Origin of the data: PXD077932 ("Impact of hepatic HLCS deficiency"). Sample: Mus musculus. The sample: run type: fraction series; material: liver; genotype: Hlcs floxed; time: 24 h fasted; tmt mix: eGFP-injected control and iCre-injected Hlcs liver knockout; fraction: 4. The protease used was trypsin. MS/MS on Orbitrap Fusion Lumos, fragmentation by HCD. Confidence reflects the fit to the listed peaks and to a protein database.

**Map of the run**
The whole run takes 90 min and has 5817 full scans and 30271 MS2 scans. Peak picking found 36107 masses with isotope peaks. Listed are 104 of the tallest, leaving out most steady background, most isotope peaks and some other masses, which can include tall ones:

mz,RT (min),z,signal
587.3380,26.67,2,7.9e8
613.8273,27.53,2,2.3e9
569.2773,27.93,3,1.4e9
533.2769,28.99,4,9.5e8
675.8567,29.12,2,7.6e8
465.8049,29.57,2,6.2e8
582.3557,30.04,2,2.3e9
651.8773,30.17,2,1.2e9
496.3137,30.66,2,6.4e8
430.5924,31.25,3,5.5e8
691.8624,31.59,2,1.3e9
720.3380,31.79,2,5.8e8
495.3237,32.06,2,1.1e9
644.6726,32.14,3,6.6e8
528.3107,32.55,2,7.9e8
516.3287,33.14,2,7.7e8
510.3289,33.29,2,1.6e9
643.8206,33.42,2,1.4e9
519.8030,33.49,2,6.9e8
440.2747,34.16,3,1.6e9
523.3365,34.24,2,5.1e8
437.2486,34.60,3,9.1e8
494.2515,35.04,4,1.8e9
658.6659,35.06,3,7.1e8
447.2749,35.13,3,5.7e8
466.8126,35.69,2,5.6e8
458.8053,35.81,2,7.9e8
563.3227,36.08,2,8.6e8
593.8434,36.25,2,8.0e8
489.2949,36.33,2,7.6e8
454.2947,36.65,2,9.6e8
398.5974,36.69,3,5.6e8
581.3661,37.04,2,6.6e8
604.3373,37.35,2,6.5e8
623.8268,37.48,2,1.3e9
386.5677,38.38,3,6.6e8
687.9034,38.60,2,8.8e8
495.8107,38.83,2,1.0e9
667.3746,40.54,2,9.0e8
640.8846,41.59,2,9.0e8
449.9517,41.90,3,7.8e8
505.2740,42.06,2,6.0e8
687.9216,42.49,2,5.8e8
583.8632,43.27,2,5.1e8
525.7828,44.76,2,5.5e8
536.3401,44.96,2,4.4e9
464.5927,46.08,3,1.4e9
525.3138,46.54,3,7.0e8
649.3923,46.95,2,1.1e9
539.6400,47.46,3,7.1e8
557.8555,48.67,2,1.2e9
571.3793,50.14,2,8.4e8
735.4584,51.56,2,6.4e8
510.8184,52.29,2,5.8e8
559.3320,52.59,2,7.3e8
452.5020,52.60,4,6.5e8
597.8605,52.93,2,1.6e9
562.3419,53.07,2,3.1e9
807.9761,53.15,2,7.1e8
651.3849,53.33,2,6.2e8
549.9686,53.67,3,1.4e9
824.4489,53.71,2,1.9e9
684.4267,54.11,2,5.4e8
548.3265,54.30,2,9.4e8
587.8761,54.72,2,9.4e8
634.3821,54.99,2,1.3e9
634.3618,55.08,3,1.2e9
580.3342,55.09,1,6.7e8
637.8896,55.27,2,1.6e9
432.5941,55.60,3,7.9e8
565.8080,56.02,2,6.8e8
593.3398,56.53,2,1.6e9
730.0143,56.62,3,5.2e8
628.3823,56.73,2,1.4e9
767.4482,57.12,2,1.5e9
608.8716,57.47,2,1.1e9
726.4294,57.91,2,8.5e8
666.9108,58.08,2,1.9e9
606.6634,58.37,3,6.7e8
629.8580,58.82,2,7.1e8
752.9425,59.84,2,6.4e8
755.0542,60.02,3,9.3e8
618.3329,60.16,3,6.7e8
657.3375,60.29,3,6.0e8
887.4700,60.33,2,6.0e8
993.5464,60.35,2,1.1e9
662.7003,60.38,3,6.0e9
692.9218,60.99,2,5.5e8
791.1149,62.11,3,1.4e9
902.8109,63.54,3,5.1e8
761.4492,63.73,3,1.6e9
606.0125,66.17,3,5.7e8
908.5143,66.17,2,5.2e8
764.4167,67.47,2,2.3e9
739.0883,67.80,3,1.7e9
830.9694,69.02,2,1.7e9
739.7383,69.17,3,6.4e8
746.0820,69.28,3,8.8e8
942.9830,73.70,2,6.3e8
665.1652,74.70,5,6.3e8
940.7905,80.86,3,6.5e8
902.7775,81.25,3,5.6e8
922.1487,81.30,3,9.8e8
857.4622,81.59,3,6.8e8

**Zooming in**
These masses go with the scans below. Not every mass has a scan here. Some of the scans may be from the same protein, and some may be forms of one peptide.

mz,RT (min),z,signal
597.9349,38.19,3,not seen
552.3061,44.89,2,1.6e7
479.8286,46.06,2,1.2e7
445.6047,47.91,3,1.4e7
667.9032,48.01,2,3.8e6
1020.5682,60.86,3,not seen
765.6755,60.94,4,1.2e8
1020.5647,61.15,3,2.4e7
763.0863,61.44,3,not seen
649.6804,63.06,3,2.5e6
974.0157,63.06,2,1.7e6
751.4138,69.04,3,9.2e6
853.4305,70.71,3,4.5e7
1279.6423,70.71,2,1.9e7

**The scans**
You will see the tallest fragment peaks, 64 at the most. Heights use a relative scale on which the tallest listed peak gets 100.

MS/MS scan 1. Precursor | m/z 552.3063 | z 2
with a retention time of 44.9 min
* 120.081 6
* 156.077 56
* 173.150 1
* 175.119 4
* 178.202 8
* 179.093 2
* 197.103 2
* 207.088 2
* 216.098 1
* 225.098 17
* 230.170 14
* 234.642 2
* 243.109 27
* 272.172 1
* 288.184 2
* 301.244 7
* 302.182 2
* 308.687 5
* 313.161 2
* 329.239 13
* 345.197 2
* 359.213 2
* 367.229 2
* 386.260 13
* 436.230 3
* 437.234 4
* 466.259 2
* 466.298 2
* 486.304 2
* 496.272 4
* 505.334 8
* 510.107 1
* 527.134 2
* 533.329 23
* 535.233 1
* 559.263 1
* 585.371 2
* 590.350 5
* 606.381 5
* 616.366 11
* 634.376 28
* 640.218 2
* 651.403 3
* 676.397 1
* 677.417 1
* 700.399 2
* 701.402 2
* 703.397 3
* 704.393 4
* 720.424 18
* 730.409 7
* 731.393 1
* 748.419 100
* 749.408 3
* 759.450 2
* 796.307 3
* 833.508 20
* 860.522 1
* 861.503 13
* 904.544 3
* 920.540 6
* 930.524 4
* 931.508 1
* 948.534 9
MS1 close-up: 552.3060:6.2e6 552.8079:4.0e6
Assignment: [+229.1629]-VGFTNISH
Match probability: 99%
Fragment matches:
* 120.081 6 "immonium F"
* 156.077 56 "y1"
* 173.150 1 "unknown"
* 175.119 4 "unknown"
* 178.202 8 "unknown"
* 179.093 2 "unknown"
* 197.103 2 "unknown"
* 207.088 2 "unknown"
* 216.098 1 "internal TN"
* 225.098 17 "y2-18"
* 230.170 14 "tag ion"
* 234.642 2 "unknown"
* 243.109 27 "y2"
* 272.172 1 "unknown"
* 288.184 2 "unknown"
* 301.244 7 "a1"
* 302.182 2 "unknown"
* 308.687 5 "unknown"
* 313.161 2 "unknown"
* 329.239 13 "b1"
* 345.197 2 "unknown"
* 359.213 2 "unknown"
* 367.229 2 "unknown"
* 386.260 13 "b2"
* 436.230 3 "unknown"
* 437.234 4 "unknown"
* 466.259 2 "unknown"
* 466.298 2 "unknown"
* 486.304 2 "unknown"
* 496.272 4 "unknown"
* 505.334 8 "a3"
* 510.107 1 "unknown"
* 527.134 2 "unknown"
* 533.329 23 "b3"
* 535.233 1 "unknown"
* 559.263 1 "unknown"
* 585.371 2 "unknown"
* 590.350 5 "unknown"
* 606.381 5 "a4"
* 616.366 11 "b4-18"
* 634.376 28 "b4"
* 640.218 2 "unknown"
* 651.403 3 "unknown"
* 676.397 1 "unknown"
* 677.417 1 "unknown"
* 700.399 2 "unknown"
* 701.402 2 "unknown"
* 703.397 3 "unknown"
* 704.393 4 "unknown"
* 720.424 18 "a5"
* 730.409 7 "b5-18"
* 731.393 1 "b5-17"
* 748.419 100 "b5"
* 749.408 3 "unknown"
* 759.450 2 "unknown"
* 796.307 3 "unknown"
* 833.508 20 "a6"
* 860.522 1 "unknown"
* 861.503 13 "b6"
* 904.544 3 "unknown"
* 920.540 6 "a7"
* 930.524 4 "b7-18"
* 931.508 1 "b7-17"
* 948.534 9 "b7"

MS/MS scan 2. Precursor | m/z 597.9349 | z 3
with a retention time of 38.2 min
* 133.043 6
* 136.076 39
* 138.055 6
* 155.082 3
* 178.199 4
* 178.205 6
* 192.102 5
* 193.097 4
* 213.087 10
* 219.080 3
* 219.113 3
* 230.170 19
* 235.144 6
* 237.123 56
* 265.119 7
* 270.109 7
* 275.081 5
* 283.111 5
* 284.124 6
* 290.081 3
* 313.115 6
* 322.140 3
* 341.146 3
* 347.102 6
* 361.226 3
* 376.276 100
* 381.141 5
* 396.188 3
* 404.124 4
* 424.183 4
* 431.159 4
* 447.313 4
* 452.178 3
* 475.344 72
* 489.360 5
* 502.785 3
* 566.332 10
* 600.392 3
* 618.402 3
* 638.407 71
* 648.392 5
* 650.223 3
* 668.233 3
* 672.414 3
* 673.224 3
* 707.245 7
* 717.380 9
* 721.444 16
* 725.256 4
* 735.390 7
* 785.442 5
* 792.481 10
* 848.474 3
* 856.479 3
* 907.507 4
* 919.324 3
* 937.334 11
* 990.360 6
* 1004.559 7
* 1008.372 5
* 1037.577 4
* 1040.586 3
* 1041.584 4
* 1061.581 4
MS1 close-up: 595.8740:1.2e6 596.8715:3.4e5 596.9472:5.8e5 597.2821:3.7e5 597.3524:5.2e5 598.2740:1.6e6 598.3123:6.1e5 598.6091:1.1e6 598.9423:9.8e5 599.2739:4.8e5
Assignment: no reliable match

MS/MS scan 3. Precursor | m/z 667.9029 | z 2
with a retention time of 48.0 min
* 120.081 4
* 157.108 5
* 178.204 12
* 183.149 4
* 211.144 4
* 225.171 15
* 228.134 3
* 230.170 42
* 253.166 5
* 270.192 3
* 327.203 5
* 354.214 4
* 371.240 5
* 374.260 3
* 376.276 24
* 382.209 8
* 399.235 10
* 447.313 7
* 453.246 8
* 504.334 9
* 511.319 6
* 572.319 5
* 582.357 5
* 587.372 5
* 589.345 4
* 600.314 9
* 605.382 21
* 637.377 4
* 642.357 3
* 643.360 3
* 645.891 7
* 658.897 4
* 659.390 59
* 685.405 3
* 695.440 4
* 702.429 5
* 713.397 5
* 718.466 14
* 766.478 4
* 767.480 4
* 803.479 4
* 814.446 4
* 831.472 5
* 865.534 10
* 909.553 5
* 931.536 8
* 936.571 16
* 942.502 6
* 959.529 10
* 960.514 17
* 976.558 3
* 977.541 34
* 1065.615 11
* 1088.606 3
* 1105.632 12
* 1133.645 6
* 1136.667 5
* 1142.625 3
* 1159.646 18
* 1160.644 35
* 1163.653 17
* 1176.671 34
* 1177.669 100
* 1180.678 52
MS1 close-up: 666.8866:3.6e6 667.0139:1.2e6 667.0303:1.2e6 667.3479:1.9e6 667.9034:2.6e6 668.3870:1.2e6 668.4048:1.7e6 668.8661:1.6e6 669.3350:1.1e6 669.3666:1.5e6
Assignment: RLEAFLTQK[+229.1629]
Match probability: 99%
Fragment matches:
* 120.081 4 "immonium F"
* 157.108 5 "unknown"
* 178.204 12 "unknown"
* 183.149 4 "unknown"
* 211.144 4 "unknown"
* 225.171 15 "unknown"
* 228.134 3 "unknown"
* 230.170 42 "tag ion"
* 253.166 5 "b2-17"
* 270.192 3 "b2"
* 327.203 5 "unknown"
* 354.214 4 "unknown"
* 371.240 5 "a3"
* 374.260 3 "unknown"
* 376.276 24 "y1"
* 382.209 8 "b3-17"
* 399.235 10 "b3"
* 447.313 7 "unknown"
* 453.246 8 "b4-17"
* 504.334 9 "y2"
* 511.319 6 "unknown"
* 572.319 5 "unknown"
* 582.357 5 "unknown"
* 587.372 5 "y3-18"
* 589.345 4 "unknown"
* 600.314 9 "b5-17"
* 605.382 21 "y3"
* 637.377 4 "unknown"
* 642.357 3 "unknown"
* 643.360 3 "unknown"
* 645.891 7 "unknown"
* 658.897 4 "precursor-18^2"
* 659.390 59 "precursor-17^2"
* 685.405 3 "unknown"
* 695.440 4 "unknown"
* 702.429 5 "unknown"
* 713.397 5 "b6-17"
* 718.466 14 "y4"
* 766.478 4 "unknown"
* 767.480 4 "unknown"
* 803.479 4 "a7"
* 814.446 4 "b7-17"
* 831.472 5 "b7"
* 865.534 10 "y5"
* 909.553 5 "unknown"
* 931.536 8 "a8"
* 936.571 16 "y6"
* 942.502 6 "b8-17"
* 959.529 10 "b8"
* 960.514 17 "unknown"
* 976.558 3 "unknown"
* 977.541 34 "unknown"
* 1065.615 11 "y7"
* 1088.606 3 "unknown"
* 1105.632 12 "unknown"
* 1133.645 6 "unknown"
* 1136.667 5 "unknown"
* 1142.625 3 "unknown"
* 1159.646 18 "unknown"
* 1160.644 35 "unknown"
* 1163.653 17 "unknown"
* 1176.671 34 "unknown"
* 1177.669 100 "unknown"
* 1180.678 52 "unknown"

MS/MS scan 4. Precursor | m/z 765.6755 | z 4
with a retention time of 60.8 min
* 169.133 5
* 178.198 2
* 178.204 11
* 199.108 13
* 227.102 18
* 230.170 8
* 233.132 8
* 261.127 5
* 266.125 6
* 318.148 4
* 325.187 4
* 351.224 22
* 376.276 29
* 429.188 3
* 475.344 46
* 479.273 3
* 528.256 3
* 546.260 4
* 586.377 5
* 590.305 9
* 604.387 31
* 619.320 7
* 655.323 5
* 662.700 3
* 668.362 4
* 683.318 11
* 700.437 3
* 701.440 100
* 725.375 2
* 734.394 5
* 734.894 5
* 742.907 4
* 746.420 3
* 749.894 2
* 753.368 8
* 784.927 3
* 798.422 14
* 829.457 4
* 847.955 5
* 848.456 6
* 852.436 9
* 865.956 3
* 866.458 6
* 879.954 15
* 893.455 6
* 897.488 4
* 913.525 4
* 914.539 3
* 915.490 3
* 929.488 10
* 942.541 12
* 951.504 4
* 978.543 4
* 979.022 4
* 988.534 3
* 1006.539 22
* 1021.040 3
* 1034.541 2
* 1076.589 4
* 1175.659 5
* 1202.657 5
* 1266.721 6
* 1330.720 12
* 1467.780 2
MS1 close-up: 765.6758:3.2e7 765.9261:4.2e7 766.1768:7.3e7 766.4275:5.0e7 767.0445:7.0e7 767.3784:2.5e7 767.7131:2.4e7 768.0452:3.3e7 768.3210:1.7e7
Assignment: M[+15.9949]IGLDHPLIPVQHQYVVTSTIPEVK[+229.1629]
Match probability: 99%
Fragment matches:
* 169.133 5 "unknown"
* 178.198 2 "unknown"
* 178.204 11 "unknown"
* 199.108 13 "internal PE-28"
* 227.102 18 "internal PE"
* 230.170 8 "tag ion"
* 233.132 8 "a2"
* 261.127 5 "b2"
* 266.125 6 "internal QH"
* 318.148 4 "b3"
* 325.187 4 "internal PVQ"
* 351.224 22 "y4^2"
* 376.276 29 "y1"
* 429.188 3 "internal HQY"
* 475.344 46 "y2"
* 479.273 3 "unknown"
* 528.256 3 "internal HQYV"
* 546.260 4 "b5"
* 586.377 5 "y3-18"
* 590.305 9 "internal PVQHQ"
* 604.387 31 "y3"
* 619.320 7 "b6-64"
* 655.323 5 "a6"
* 662.700 3 "unknown"
* 668.362 4 "unknown"
* 683.318 11 "b6"
* 700.437 3 "unknown"
* 701.440 100 "y4"
* 725.375 2 "unknown"
* 734.394 5 "b13^2"
* 734.894 5 "b13^2 13C"
* 742.907 4 "unknown"
* 746.420 3 "unknown"
* 749.894 2 "unknown"
* 753.368 8 "internal PVQHQY"
* 784.927 3 "unknown"
* 798.422 14 "b14^2"
* 829.457 4 "b8-64"
* 847.955 5 "unknown"
* 848.456 6 "unknown"
* 852.436 9 "unknown"
* 865.956 3 "unknown"
* 866.458 6 "unknown"
* 879.954 15 "b15^2"
* 893.455 6 "b8"
* 897.488 4 "unknown"
* 913.525 4 "unknown"
* 914.539 3 "unknown"
* 915.490 3 "unknown"
* 929.488 10 "b16^2"
* 942.541 12 "b9-64"
* 951.504 4 "unknown"
* 978.543 4 "a9"
* 979.022 4 "b17^2"
* 988.534 3 "b9-18"
* 1006.539 22 "b9"
* 1021.040 3 "b18-17^2"
* 1034.541 2 "unknown"
* 1076.589 4 "unknown"
* 1175.659 5 "unknown"
* 1202.657 5 "b11"
* 1266.721 6 "b12-64"
* 1330.720 12 "b12"
* 1467.780 2 "b13"

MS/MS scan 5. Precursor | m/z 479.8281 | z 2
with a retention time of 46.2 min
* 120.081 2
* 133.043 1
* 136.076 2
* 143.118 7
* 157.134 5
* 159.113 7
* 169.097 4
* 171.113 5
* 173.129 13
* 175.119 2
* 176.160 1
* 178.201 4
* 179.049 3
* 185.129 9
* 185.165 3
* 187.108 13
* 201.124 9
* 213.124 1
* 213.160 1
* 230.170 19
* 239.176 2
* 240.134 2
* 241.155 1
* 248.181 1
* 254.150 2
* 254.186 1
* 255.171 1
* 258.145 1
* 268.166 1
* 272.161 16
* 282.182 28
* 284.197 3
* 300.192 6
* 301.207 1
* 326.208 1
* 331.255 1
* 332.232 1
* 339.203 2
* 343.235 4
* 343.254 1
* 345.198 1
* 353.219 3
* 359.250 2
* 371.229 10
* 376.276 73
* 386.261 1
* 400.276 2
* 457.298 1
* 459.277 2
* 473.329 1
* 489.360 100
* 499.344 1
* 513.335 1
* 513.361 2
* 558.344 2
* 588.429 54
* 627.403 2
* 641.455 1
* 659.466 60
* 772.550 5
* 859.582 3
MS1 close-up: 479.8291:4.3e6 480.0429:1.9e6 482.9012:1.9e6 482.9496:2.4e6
Assignment: VSIAVIK[+229.1629]
Match probability: 99%
Fragment matches:
* 120.081 2 "unknown"
* 133.043 1 "unknown"
* 136.076 2 "unknown"
* 143.118 7 "internal AV-28"
* 157.134 5 "internal IA-28"
* 159.113 7 "a2"
* 169.097 4 "b2-18"
* 171.113 5 "internal AV"
* 173.129 13 "internal SI-28"
* 175.119 2 "unknown"
* 176.160 1 "unknown"
* 178.201 4 "unknown"
* 179.049 3 "unknown"
* 185.129 9 "internal IA"
* 185.165 3 "internal VI-28"
* 187.108 13 "b2"
* 201.124 9 "internal SI"
* 213.124 1 "unknown"
* 213.160 1 "internal VI"
* 230.170 19 "tag ion"
* 239.176 2 "unknown"
* 240.134 2 "unknown"
* 241.155 1 "unknown"
* 248.181 1 "unknown"
* 254.150 2 "internal SIA-18"
* 254.186 1 "unknown"
* 255.171 1 "unknown"
* 258.145 1 "unknown"
* 268.166 1 "unknown"
* 272.161 16 "internal SIA"
* 282.182 28 "b3-18"
* 284.197 3 "internal IAV"
* 300.192 6 "b3"
* 301.207 1 "unknown"
* 326.208 1 "unknown"
* 331.255 1 "unknown"
* 332.232 1 "unknown"
* 339.203 2 "unknown"
* 343.235 4 "a4"
* 343.254 1 "unknown"
* 345.198 1 "unknown"
* 353.219 3 "b4-18"
* 359.250 2 "y1-17"
* 371.229 10 "b4"
* 376.276 73 "y1"
* 386.261 1 "unknown"
* 400.276 2 "unknown"
* 457.298 1 "unknown"
* 459.277 2 "unknown"
* 473.329 1 "unknown"
* 489.360 100 "y2"
* 499.344 1 "unknown"
* 513.335 1 "unknown"
* 513.361 2 "unknown"
* 558.344 2 "unknown"
* 588.429 54 "y3"
* 627.403 2 "unknown"
* 641.455 1 "y4-18"
* 659.466 60 "y4"
* 772.550 5 "y5"
* 859.582 3 "y6"

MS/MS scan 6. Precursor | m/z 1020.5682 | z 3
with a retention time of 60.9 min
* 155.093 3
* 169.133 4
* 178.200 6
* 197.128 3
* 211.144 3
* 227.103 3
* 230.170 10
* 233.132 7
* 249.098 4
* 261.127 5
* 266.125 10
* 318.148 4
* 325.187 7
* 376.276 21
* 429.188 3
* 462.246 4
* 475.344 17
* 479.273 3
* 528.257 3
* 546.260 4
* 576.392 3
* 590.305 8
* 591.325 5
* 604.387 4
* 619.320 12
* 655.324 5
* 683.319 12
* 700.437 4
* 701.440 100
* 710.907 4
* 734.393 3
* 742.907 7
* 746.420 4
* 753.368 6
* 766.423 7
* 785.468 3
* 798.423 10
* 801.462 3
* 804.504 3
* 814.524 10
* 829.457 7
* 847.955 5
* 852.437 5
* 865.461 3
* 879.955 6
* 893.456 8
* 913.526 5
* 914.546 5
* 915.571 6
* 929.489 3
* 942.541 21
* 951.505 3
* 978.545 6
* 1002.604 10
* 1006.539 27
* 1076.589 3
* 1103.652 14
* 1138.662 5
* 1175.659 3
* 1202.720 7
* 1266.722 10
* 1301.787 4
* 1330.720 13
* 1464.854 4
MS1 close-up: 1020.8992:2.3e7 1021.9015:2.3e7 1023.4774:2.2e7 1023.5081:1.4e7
The same neutral mass as scan 4, at another charge and at about the same time. The peaks in common include that scan's b13^2, b14^2, b15^2, b16^2, y1, y2, y3 and y4.
Assignment: M[+15.9949]IGLDHPLIPVQHQYVVTSTIPEVK[+229.1629]
Match probability: 99%
Fragment matches:
* 155.093 3 "unknown"
* 169.133 4 "unknown"
* 178.200 6 "unknown"
* 197.128 3 "b2-64"
* 211.144 3 "internal PL"
* 227.103 3 "internal PE"
* 230.170 10 "tag ion"
* 233.132 7 "a2"
* 249.098 4 "unknown"
* 261.127 5 "b2"
* 266.125 10 "internal QH"
* 318.148 4 "b3"
* 325.187 7 "internal PVQ"
* 376.276 21 "y1"
* 429.188 3 "internal HQY"
* 462.246 4 "internal PVQH"
* 475.344 17 "y2"
* 479.273 3 "unknown"
* 528.257 3 "internal HQYV"
* 546.260 4 "b5"
* 576.392 3 "unknown"
* 590.305 8 "internal PVQHQ"
* 591.325 5 "unknown"
* 604.387 4 "y3"
* 619.320 12 "b6-64"
* 655.324 5 "a6"
* 683.319 12 "b6"
* 700.437 4 "unknown"
* 701.440 100 "y4"
* 710.907 4 "unknown"
* 734.393 3 "b13^2"
* 742.907 7 "unknown"
* 746.420 4 "unknown"
* 753.368 6 "internal PVQHQY"
* 766.423 7 "unknown"
* 785.468 3 "unknown"
* 798.423 10 "b14^2"
* 801.462 3 "unknown"
* 804.504 3 "unknown"
* 814.524 10 "y5"
* 829.457 7 "b8-64"
* 847.955 5 "unknown"
* 852.437 5 "unknown"
* 865.461 3 "a8"
* 879.955 6 "b15^2"
* 893.456 8 "b8"
* 913.526 5 "unknown"
* 914.546 5 "unknown"
* 915.571 6 "y6"
* 929.489 3 "b16^2"
* 942.541 21 "b9-64"
* 951.505 3 "unknown"
* 978.545 6 "a9"
* 1002.604 10 "y7"
* 1006.539 27 "b9"
* 1076.589 3 "unknown"
* 1103.652 14 "y8"
* 1138.662 5 "b11-64"
* 1175.659 3 "unknown"
* 1202.720 7 "y9"
* 1266.722 10 "b12-64"
* 1301.787 4 "y10"
* 1330.720 13 "b12"
* 1464.854 4 "y11"

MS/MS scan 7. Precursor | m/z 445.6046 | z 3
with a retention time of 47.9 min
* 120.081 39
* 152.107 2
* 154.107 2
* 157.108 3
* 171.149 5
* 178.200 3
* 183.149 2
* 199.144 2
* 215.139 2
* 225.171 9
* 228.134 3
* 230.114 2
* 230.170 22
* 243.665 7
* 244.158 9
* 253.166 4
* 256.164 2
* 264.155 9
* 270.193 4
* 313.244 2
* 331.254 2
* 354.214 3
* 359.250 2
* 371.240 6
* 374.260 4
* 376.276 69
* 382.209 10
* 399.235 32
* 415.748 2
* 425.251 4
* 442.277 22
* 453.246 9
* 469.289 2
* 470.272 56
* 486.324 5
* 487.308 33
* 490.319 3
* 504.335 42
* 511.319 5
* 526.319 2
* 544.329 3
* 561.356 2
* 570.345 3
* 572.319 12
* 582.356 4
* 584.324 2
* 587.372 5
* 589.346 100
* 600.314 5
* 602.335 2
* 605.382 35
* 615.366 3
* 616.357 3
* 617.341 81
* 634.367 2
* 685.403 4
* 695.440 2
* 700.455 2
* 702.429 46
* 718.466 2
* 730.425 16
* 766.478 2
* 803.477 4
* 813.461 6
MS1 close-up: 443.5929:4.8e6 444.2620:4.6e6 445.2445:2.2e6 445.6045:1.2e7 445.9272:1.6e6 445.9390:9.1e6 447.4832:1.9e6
The same neutral mass as scan 3, in a different charge state and at about the same time. The peaks in common include scan 3's b2, b3, y1, y2, y3 and y4.
Assignment: RLEAFLTQK[+229.1629]
Match probability: 99%
Fragment matches:
* 120.081 39 "immonium F"
* 152.107 2 "unknown"
* 154.107 2 "unknown"
* 157.108 3 "unknown"
* 171.149 5 "unknown"
* 178.200 3 "unknown"
* 183.149 2 "unknown"
* 199.144 2 "unknown"
* 215.139 2 "internal LT"
* 225.171 9 "unknown"
* 228.134 3 "unknown"
* 230.114 2 "internal TQ"
* 230.170 22 "tag ion"
* 243.665 7 "unknown"
* 244.158 9 "y2-17^2"
* 253.166 4 "b2-17"
* 256.164 2 "unknown"
* 264.155 9 "unknown"
* 270.193 4 "b2"
* 313.244 2 "unknown"
* 331.254 2 "unknown"
* 354.214 3 "unknown"
* 359.250 2 "y1-17"
* 371.240 6 "a3"
* 374.260 4 "unknown"
* 376.276 69 "y1"
* 382.209 10 "b3-17"
* 399.235 32 "b3"
* 415.748 2 "unknown"
* 425.251 4 "unknown"
* 442.277 22 "a4"
* 453.246 9 "b4-17"
* 469.289 2 "unknown"
* 470.272 56 "b4"
* 486.324 5 "y2-18"
* 487.308 33 "y2-17"
* 490.319 3 "unknown"
* 504.335 42 "y2"
* 511.319 5 "unknown"
* 526.319 2 "unknown"
* 544.329 3 "unknown"
* 561.356 2 "unknown"
* 570.345 3 "unknown"
* 572.319 12 "unknown"
* 582.356 4 "unknown"
* 584.324 2 "unknown"
* 587.372 5 "y3-18"
* 589.346 100 "a5"
* 600.314 5 "b5-17"
* 602.335 2 "unknown"
* 605.382 35 "y3"
* 615.366 3 "unknown"
* 616.357 3 "unknown"
* 617.341 81 "b5"
* 634.367 2 "unknown"
* 685.403 4 "unknown"
* 695.440 2 "unknown"
* 700.455 2 "y4-18"
* 702.429 46 "a6"
* 718.466 2 "y4"
* 730.425 16 "b6"
* 766.478 2 "unknown"
* 803.477 4 "unknown"
* 813.461 6 "b7-18"

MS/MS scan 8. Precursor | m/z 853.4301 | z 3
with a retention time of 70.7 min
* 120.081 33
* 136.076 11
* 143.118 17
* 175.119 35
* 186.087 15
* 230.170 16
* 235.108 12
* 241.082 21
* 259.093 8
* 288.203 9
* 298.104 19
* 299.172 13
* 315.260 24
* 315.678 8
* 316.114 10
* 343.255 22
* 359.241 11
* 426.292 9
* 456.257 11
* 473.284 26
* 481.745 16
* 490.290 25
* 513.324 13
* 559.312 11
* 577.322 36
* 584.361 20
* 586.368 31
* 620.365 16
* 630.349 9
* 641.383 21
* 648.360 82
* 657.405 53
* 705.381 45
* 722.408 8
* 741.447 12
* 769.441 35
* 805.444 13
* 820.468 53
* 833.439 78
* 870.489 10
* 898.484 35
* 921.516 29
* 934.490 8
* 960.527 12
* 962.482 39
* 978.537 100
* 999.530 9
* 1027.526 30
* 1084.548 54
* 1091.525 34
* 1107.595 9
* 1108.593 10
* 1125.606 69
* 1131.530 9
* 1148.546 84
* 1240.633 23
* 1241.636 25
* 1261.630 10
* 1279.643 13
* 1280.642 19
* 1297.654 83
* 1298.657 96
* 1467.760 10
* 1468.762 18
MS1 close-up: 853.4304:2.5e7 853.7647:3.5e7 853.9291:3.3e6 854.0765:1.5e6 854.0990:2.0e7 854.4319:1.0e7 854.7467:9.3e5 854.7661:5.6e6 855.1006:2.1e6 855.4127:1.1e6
Assignment: [+229.1629]-IM[+15.9949]SAGQEEGIGDFGTYALNALR
Match probability: 99%
Fragment matches:
* 120.081 33 "immonium F"
* 136.076 11 "immonium Y"
* 143.118 17 "unknown"
* 175.119 35 "y1"
* 186.087 15 "internal GQ"
* 230.170 16 "tag ion"
* 235.108 12 "internal YA"
* 241.082 21 "internal EE-18"
* 259.093 8 "internal EE"
* 288.203 9 "y2"
* 298.104 19 "internal EEG-18"
* 299.172 13 "internal ALN"
* 315.260 24 "a1"
* 315.678 8 "unknown"
* 316.114 10 "internal EEG"
* 343.255 22 "b1"
* 359.241 11 "y3"
* 426.292 9 "b2-64"
* 456.257 11 "y4-17"
* 473.284 26 "y4"
* 481.745 16 "unknown"
* 490.290 25 "b2"
* 513.324 13 "b3-64"
* 559.312 11 "b3-18"
* 577.322 36 "b3"
* 584.361 20 "b4-64"
* 586.368 31 "y5"
* 620.365 16 "a4"
* 630.349 9 "b4-18"
* 641.383 21 "b5-64"
* 648.360 82 "b4"
* 657.405 53 "y6"
* 705.381 45 "b5"
* 722.408 8 "unknown"
* 741.447 12 "unknown"
* 769.441 35 "b6-64"
* 805.444 13 "a6"
* 820.468 53 "y7"
* 833.439 78 "b6"
* 870.489 10 "unknown"
* 898.484 35 "b7-64"
* 921.516 29 "y8"
* 934.490 8 "a7"
* 960.527 12 "y9-18"
* 962.482 39 "b7"
* 978.537 100 "y9"
* 999.530 9 "unknown"
* 1027.526 30 "b8-64"
* 1084.548 54 "b9-64"
* 1091.525 34 "b8"
* 1107.595 9 "y10-18"
* 1108.593 10 "y10-18 13C"
* 1125.606 69 "y10"
* 1131.530 9 "unknown"
* 1148.546 84 "b9"
* 1240.633 23 "y11"
* 1241.636 25 "y11 13C"
* 1261.630 10 "b10"
* 1279.643 13 "y12-18"
* 1280.642 19 "y12-18 13C"
* 1297.654 83 "y12"
* 1298.657 96 "y12 13C"
* 1467.760 10 "y14"
* 1468.762 18 "unknown"

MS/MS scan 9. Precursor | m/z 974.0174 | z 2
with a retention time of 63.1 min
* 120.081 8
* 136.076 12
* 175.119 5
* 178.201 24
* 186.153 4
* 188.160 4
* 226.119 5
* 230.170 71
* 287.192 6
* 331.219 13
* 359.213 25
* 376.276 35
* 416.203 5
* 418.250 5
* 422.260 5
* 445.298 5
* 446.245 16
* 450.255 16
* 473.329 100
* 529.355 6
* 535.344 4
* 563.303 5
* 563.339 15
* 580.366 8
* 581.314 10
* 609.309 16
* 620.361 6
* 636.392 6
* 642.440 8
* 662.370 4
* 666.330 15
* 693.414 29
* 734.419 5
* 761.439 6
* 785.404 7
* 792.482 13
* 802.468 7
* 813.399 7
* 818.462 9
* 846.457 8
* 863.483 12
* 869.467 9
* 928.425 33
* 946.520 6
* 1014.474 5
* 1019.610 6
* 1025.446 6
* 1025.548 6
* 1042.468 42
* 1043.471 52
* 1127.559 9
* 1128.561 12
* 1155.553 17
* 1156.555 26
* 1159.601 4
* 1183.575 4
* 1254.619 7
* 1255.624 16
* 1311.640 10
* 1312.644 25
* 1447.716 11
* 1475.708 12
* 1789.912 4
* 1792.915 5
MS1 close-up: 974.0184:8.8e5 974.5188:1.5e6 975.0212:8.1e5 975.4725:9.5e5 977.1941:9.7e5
Assignment: [+229.1629]-ESYGFN[+0.9840]NIVGYPK[+229.1629]
Match probability: 99%
Fragment matches:
* 120.081 8 "immonium F"
* 136.076 12 "immonium Y"
* 175.119 5 "unknown"
* 178.201 24 "unknown"
* 186.153 4 "unknown"
* 188.160 4 "unknown"
* 226.119 5 "unknown"
* 230.170 71 "tag ion"
* 287.192 6 "unknown"
* 331.219 13 "a1"
* 359.213 25 "b1"
* 376.276 35 "y1"
* 416.203 5 "unknown"
* 418.250 5 "a2"
* 422.260 5 "unknown"
* 445.298 5 "unknown"
* 446.245 16 "b2"
* 450.255 16 "unknown"
* 473.329 100 "y2"
* 529.355 6 "unknown"
* 535.344 4 "unknown"
* 563.303 5 "unknown"
* 563.339 15 "unknown"
* 580.366 8 "unknown"
* 581.314 10 "a3"
* 609.309 16 "b3"
* 620.361 6 "unknown"
* 636.392 6 "y3"
* 642.440 8 "unknown"
* 662.370 4 "unknown"
* 666.330 15 "b4"
* 693.414 29 "y4"
* 734.419 5 "unknown"
* 761.439 6 "unknown"
* 785.404 7 "a5"
* 792.482 13 "y5"
* 802.468 7 "unknown"
* 813.399 7 "b5"
* 818.462 9 "unknown"
* 846.457 8 "unknown"
* 863.483 12 "unknown"
* 869.467 9 "unknown"
* 928.425 33 "b6"
* 946.520 6 "unknown"
* 1014.474 5 "a7"
* 1019.610 6 "y7"
* 1025.446 6 "b7-17"
* 1025.548 6 "unknown"
* 1042.468 42 "b7"
* 1043.471 52 "b7 13C"
* 1127.559 9 "a8"
* 1128.561 12 "a8 13C"
* 1155.553 17 "b8"
* 1156.555 26 "unknown"
* 1159.601 4 "unknown"
* 1183.575 4 "unknown"
* 1254.619 7 "b9"
* 1255.624 16 "unknown"
* 1311.640 10 "b10"
* 1312.644 25 "unknown"
* 1447.716 11 "unknown"
* 1475.708 12 "unknown"
* 1789.912 4 "unknown"
* 1792.915 5 "unknown"

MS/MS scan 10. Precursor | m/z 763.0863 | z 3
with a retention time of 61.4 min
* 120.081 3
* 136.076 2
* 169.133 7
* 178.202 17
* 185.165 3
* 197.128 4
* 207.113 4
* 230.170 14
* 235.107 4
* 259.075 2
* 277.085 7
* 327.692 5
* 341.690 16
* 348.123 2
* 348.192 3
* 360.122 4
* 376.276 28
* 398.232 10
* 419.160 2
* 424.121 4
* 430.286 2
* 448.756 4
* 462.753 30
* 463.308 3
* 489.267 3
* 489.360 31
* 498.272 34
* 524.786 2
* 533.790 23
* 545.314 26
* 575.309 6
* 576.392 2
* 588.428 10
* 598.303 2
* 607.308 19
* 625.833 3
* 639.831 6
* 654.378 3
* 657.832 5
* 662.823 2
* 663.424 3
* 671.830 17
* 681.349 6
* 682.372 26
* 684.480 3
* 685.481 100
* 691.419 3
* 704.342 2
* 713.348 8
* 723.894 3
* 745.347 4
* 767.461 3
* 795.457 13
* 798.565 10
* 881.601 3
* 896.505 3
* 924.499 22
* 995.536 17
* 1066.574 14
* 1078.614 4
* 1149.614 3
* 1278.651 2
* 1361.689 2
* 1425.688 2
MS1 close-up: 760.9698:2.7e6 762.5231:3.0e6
Assignment: [+229.1629]-ISDHLEAAM[+15.9949]EM[+15.9949]IPVLK[+229.1629]
Match probability: 99%
Fragment matches:
* 120.081 3 "unknown"
* 136.076 2 "unknown"
* 169.133 7 "internal PV-28"
* 178.202 17 "unknown"
* 185.165 3 "unknown"
* 197.128 4 "internal PV"
* 207.113 4 "unknown"
* 230.170 14 "tag ion"
* 235.107 4 "unknown"
* 259.075 2 "internal M[+15.9949]E-18"
* 277.085 7 "internal M[+15.9949]E"
* 327.692 5 "unknown"
* 341.690 16 "b4^2"
* 348.123 2 "internal AM[+15.9949]E"
* 348.192 3 "unknown"
* 360.122 4 "unknown"
* 376.276 28 "y1"
* 398.232 10 "b5^2"
* 419.160 2 "internal EAAM[+15.9949]"
* 424.121 4 "internal M[+15.9949]EM[+15.9949]"
* 430.286 2 "b2"
* 448.756 4 "unknown"
* 462.753 30 "b6^2"
* 463.308 3 "unknown"
* 489.267 3 "b7-18^2"
* 489.360 31 "y2"
* 498.272 34 "b7^2"
* 524.786 2 "b8-18^2"
* 533.790 23 "b8^2"
* 545.314 26 "b3"
* 575.309 6 "unknown"
* 576.392 2 "unknown"
* 588.428 10 "y3"
* 598.303 2 "b9-18^2"
* 607.308 19 "b9^2"
* 625.833 3 "unknown"
* 639.831 6 "unknown"
* 654.378 3 "a4"
* 657.832 5 "unknown"
* 662.823 2 "b10-18^2"
* 663.424 3 "unknown"
* 671.830 17 "b10^2"
* 681.349 6 "unknown"
* 682.372 26 "b4"
* 684.480 3 "unknown"
* 685.481 100 "y4"
* 691.419 3 "unknown"
* 704.342 2 "unknown"
* 713.348 8 "unknown"
* 723.894 3 "unknown"
* 745.347 4 "b11^2"
* 767.461 3 "a5"
* 795.457 13 "b5"
* 798.565 10 "y5"
* 881.601 3 "y6-64"
* 896.505 3 "a6"
* 924.499 22 "b6"
* 995.536 17 "b7"
* 1066.574 14 "b8"
* 1078.614 4 "unknown"
* 1149.614 3 "b9-64"
* 1278.651 2 "b10-64"
* 1361.689 2 "unknown"
* 1425.688 2 "b11-64"

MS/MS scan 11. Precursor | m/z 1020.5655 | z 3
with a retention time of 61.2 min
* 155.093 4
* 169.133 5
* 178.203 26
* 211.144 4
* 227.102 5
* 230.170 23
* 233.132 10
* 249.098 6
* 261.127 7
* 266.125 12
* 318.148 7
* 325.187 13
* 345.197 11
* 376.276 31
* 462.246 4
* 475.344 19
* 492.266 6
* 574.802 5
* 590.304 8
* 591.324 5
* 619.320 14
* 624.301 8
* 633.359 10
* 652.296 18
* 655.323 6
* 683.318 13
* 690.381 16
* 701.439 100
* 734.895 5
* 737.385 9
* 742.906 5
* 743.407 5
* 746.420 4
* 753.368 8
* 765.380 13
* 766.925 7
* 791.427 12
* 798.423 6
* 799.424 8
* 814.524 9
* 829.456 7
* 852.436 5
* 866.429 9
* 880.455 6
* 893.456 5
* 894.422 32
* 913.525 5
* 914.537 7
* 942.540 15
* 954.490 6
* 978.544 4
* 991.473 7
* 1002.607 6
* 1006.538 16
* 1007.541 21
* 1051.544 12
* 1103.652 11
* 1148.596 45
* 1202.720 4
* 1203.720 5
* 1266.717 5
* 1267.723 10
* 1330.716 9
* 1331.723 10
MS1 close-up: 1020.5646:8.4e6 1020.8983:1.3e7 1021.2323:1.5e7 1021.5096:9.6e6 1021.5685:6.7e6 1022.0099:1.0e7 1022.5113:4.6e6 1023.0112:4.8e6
The same neutral mass as scan 4, at another charge and at about the same time. Recurring here: scan 4's b6, b8, b9, b12, b14^2, y1, y2 and y4.
Assignment: M[+15.9949]IGLDHPLIPVQHQYVVTSTIPEVK[+229.1629]
Match probability: 99%
Fragment matches:
* 155.093 4 "unknown"
* 169.133 5 "unknown"
* 178.203 26 "unknown"
* 211.144 4 "unknown"
* 227.102 5 "unknown"
* 230.170 23 "tag ion"
* 233.132 10 "a2"
* 249.098 6 "unknown"
* 261.127 7 "b2"
* 266.125 12 "unknown"
* 318.148 7 "b3"
* 325.187 13 "internal PVQ"
* 345.197 11 "unknown"
* 376.276 31 "y1"
* 462.246 4 "internal PVQH"
* 475.344 19 "y2"
* 492.266 6 "unknown"
* 574.802 5 "unknown"
* 590.304 8 "internal PVQHQ"
* 591.324 5 "unknown"
* 619.320 14 "b6-64"
* 624.301 8 "unknown"
* 633.359 10 "unknown"
* 652.296 18 "unknown"
* 655.323 6 "a6"
* 683.318 13 "b6"
* 690.381 16 "unknown"
* 701.439 100 "y4"
* 734.895 5 "unknown"
* 737.385 9 "unknown"
* 742.906 5 "unknown"
* 743.407 5 "unknown"
* 746.420 4 "unknown"
* 753.368 8 "internal PVQHQY"
* 765.380 13 "unknown"
* 766.925 7 "unknown"
* 791.427 12 "unknown"
* 798.423 6 "b14^2"
* 799.424 8 "unknown"
* 814.524 9 "y5"
* 829.456 7 "b8-64"
* 852.436 5 "unknown"
* 866.429 9 "unknown"
* 880.455 6 "unknown"
* 893.456 5 "b8"
* 894.422 32 "unknown"
* 913.525 5 "unknown"
* 914.537 7 "unknown"
* 942.540 15 "b9-64"
* 954.490 6 "unknown"
* 978.544 4 "a9"
* 991.473 7 "unknown"
* 1002.607 6 "y7"
* 1006.538 16 "b9"
* 1007.541 21 "unknown"
* 1051.544 12 "unknown"
* 1103.652 11 "y8"
* 1148.596 45 "unknown"
* 1202.720 4 "y9"
* 1203.720 5 "y9 13C"
* 1266.717 5 "b12-64"
* 1267.723 10 "unknown"
* 1330.716 9 "b12"
* 1331.723 10 "b12 13C"

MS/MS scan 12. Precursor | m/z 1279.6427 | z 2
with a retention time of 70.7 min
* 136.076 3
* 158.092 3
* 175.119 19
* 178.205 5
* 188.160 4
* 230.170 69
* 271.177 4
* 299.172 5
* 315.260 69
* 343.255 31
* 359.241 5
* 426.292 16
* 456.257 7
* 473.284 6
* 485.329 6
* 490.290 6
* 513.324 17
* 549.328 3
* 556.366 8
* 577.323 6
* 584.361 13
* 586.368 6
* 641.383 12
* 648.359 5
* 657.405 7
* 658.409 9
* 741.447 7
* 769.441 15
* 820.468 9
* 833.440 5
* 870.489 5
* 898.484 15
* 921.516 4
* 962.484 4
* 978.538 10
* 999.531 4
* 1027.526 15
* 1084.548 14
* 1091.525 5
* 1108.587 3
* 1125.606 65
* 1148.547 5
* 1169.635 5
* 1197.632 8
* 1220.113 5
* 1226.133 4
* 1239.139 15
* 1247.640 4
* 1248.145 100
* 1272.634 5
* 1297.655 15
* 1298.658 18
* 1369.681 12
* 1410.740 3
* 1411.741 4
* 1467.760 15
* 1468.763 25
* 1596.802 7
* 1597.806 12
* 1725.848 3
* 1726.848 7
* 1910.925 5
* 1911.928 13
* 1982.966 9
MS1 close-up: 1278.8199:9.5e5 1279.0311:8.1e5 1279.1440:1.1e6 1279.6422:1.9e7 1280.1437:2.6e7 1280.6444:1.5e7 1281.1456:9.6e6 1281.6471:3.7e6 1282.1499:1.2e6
Same neutral mass as scan 8, in a different charge state and at about the same time. Shared peaks include scan 8's y5, y6, y7, y8, y9, y10, y12 and y14.
Assignment: [+229.1629]-IM[+15.9949]SAGQEEGIGDFGTYALNALR
Match probability: 99%
Fragment matches:
* 136.076 3 "immonium Y"
* 158.092 3 "y1-17"
* 175.119 19 "y1"
* 178.205 5 "unknown"
* 188.160 4 "unknown"
* 230.170 69 "tag ion"
* 271.177 4 "y2-17"
* 299.172 5 "internal ALN"
* 315.260 69 "a1"
* 343.255 31 "b1"
* 359.241 5 "y3"
* 426.292 16 "b2-64"
* 456.257 7 "y4-17"
* 473.284 6 "y4"
* 485.329 6 "unknown"
* 490.290 6 "b2"
* 513.324 17 "b3-64"
* 549.328 3 "a3"
* 556.366 8 "unknown"
* 577.323 6 "b3"
* 584.361 13 "b4-64"
* 586.368 6 "y5"
* 641.383 12 "b5-64"
* 648.359 5 "b4"
* 657.405 7 "y6"
* 658.409 9 "unknown"
* 741.447 7 "unknown"
* 769.441 15 "b6-64"
* 820.468 9 "y7"
* 833.440 5 "b6"
* 870.489 5 "unknown"
* 898.484 15 "b7-64"
* 921.516 4 "y8"
* 962.484 4 "b7"
* 978.538 10 "y9"
* 999.531 4 "unknown"
* 1027.526 15 "b8-64"
* 1084.548 14 "b9-64"
* 1091.525 5 "b8"
* 1108.587 3 "y10-17"
* 1125.606 65 "y10"
* 1148.547 5 "b9"
* 1169.635 5 "unknown"
* 1197.632 8 "b10-64"
* 1220.113 5 "unknown"
* 1226.133 4 "unknown"
* 1239.139 15 "unknown"
* 1247.640 4 "precursor-64^2"
* 1248.145 100 "unknown"
* 1272.634 5 "unknown"
* 1297.655 15 "y12"
* 1298.658 18 "y12 13C"
* 1369.681 12 "b12-64"
* 1410.740 3 "y13"
* 1411.741 4 "y13 13C"
* 1467.760 15 "y14"
* 1468.763 25 "y14 13C"
* 1596.802 7 "y15"
* 1597.806 12 "y15 13C"
* 1725.848 3 "y16"
* 1726.848 7 "unknown"
* 1910.925 5 "y18"
* 1911.928 13 "unknown"
* 1982.966 9 "unknown"

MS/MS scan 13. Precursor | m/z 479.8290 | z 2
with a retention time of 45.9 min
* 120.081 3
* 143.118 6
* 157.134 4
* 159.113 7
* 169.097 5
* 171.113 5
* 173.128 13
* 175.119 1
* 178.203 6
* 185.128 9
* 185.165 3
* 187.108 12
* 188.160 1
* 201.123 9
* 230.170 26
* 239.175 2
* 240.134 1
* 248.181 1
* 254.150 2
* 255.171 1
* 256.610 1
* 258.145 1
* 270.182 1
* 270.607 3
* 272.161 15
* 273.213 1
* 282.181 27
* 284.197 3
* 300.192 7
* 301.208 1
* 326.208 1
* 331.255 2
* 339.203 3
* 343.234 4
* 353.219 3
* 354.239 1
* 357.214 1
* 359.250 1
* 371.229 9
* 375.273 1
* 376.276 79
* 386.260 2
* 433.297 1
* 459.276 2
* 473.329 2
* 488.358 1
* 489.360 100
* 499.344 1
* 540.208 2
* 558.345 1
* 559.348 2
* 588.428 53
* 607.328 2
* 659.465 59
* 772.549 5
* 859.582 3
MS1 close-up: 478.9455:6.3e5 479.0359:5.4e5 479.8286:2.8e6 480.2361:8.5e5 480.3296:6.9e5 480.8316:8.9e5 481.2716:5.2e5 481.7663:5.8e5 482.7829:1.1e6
Same precursor as scan 5 and at about the same time. Recurring here: scan 5's b3, b4, y1, y2, y3, y4, y5 and y6.
Assignment: VSIAVIK[+229.1629]
Match probability: 99%
Fragment matches:
* 120.081 3 "unknown"
* 143.118 6 "internal AV-28"
* 157.134 4 "internal IA-28"
* 159.113 7 "a2"
* 169.097 5 "b2-18"
* 171.113 5 "internal AV"
* 173.128 13 "internal SI-28"
* 175.119 1 "unknown"
* 178.203 6 "unknown"
* 185.128 9 "internal IA"
* 185.165 3 "unknown"
* 187.108 12 "b2"
* 188.160 1 "unknown"
* 201.123 9 "internal SI"
* 230.170 26 "tag ion"
* 239.175 2 "unknown"
* 240.134 1 "unknown"
* 248.181 1 "unknown"
* 254.150 2 "internal SIA-18"
* 255.171 1 "unknown"
* 256.610 1 "unknown"
* 258.145 1 "unknown"
* 270.182 1 "unknown"
* 270.607 3 "unknown"
* 272.161 15 "internal SIA"
* 273.213 1 "unknown"
* 282.181 27 "b3-18"
* 284.197 3 "internal IAV"
* 300.192 7 "b3"
* 301.208 1 "unknown"
* 326.208 1 "unknown"
* 331.255 2 "unknown"
* 339.203 3 "unknown"
* 343.234 4 "a4"
* 353.219 3 "b4-18"
* 354.239 1 "unknown"
* 357.214 1 "unknown"
* 359.250 1 "y1-17"
* 371.229 9 "b4"
* 375.273 1 "unknown"
* 376.276 79 "y1"
* 386.260 2 "unknown"
* 433.297 1 "unknown"
* 459.276 2 "unknown"
* 473.329 2 "unknown"
* 488.358 1 "unknown"
* 489.360 100 "y2"
* 499.344 1 "unknown"
* 540.208 2 "unknown"
* 558.345 1 "unknown"
* 559.348 2 "unknown"
* 588.428 53 "y3"
* 607.328 2 "unknown"
* 659.465 59 "y4"
* 772.549 5 "y5"
* 859.582 3 "y6"

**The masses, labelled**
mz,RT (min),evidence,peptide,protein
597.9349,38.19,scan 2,unlabelled,-
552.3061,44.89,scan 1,[+229.1629]-VGFTNISH,Dmgdh
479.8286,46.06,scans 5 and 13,VSIAVIK[+229.1629],Map2k1
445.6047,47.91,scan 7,RLEAFLTQK[+229.1629],Map2k1 (or a close relative)
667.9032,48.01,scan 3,RLEAFLTQK[+229.1629],Map2k1 (or a close relative)
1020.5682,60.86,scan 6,M[+15.9949]IGLDHPLIPVQHQYVVTSTIPEVK[+229.1629],Dmgdh
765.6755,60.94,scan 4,M[+15.9949]IGLDHPLIPVQHQYVVTSTIPEVK[+229.1629],Dmgdh
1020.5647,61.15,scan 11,M[+15.9949]IGLDHPLIPVQHQYVVTSTIPEVK[+229.1629],Dmgdh
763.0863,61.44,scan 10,[+229.1629]-ISDHLEAAM[+15.9949]EM[+15.9949]IPVLK[+229.1629],Dmgdh
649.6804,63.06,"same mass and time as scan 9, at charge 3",[+229.1629]-ESYGFN[+0.9840]NIVGYPK[+229.1629],Dmgdh
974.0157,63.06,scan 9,[+229.1629]-ESYGFN[+0.9840]NIVGYPK[+229.1629],Dmgdh
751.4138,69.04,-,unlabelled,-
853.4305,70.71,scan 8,[+229.1629]-IM[+15.9949]SAGQEEGIGDFGTYALNALR,Dmgdh
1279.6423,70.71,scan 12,[+229.1629]-IM[+15.9949]SAGQEEGIGDFGTYALNALR,Dmgdh

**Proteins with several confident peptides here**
- Scans 1, 4, 6, 8, 9, 10, 11 and 12: 5 peptides of Dimethylglycine dehydrogenase, mitochondrial (Dmgdh, Q9DBT9). These scans cover residues 251-275, 338-353, 440-452, 555-562 and 691-712 of its 869 residues.
- Scans 3, 5, 7 and 13: 2 peptides of Dual specificity mitogen-activated protein kinase kinase 1 (Map2k1, P31938). These scans cover residues 49-57 and 169-175 of its 393 residues. 1 of the peptides could also come from a close relative.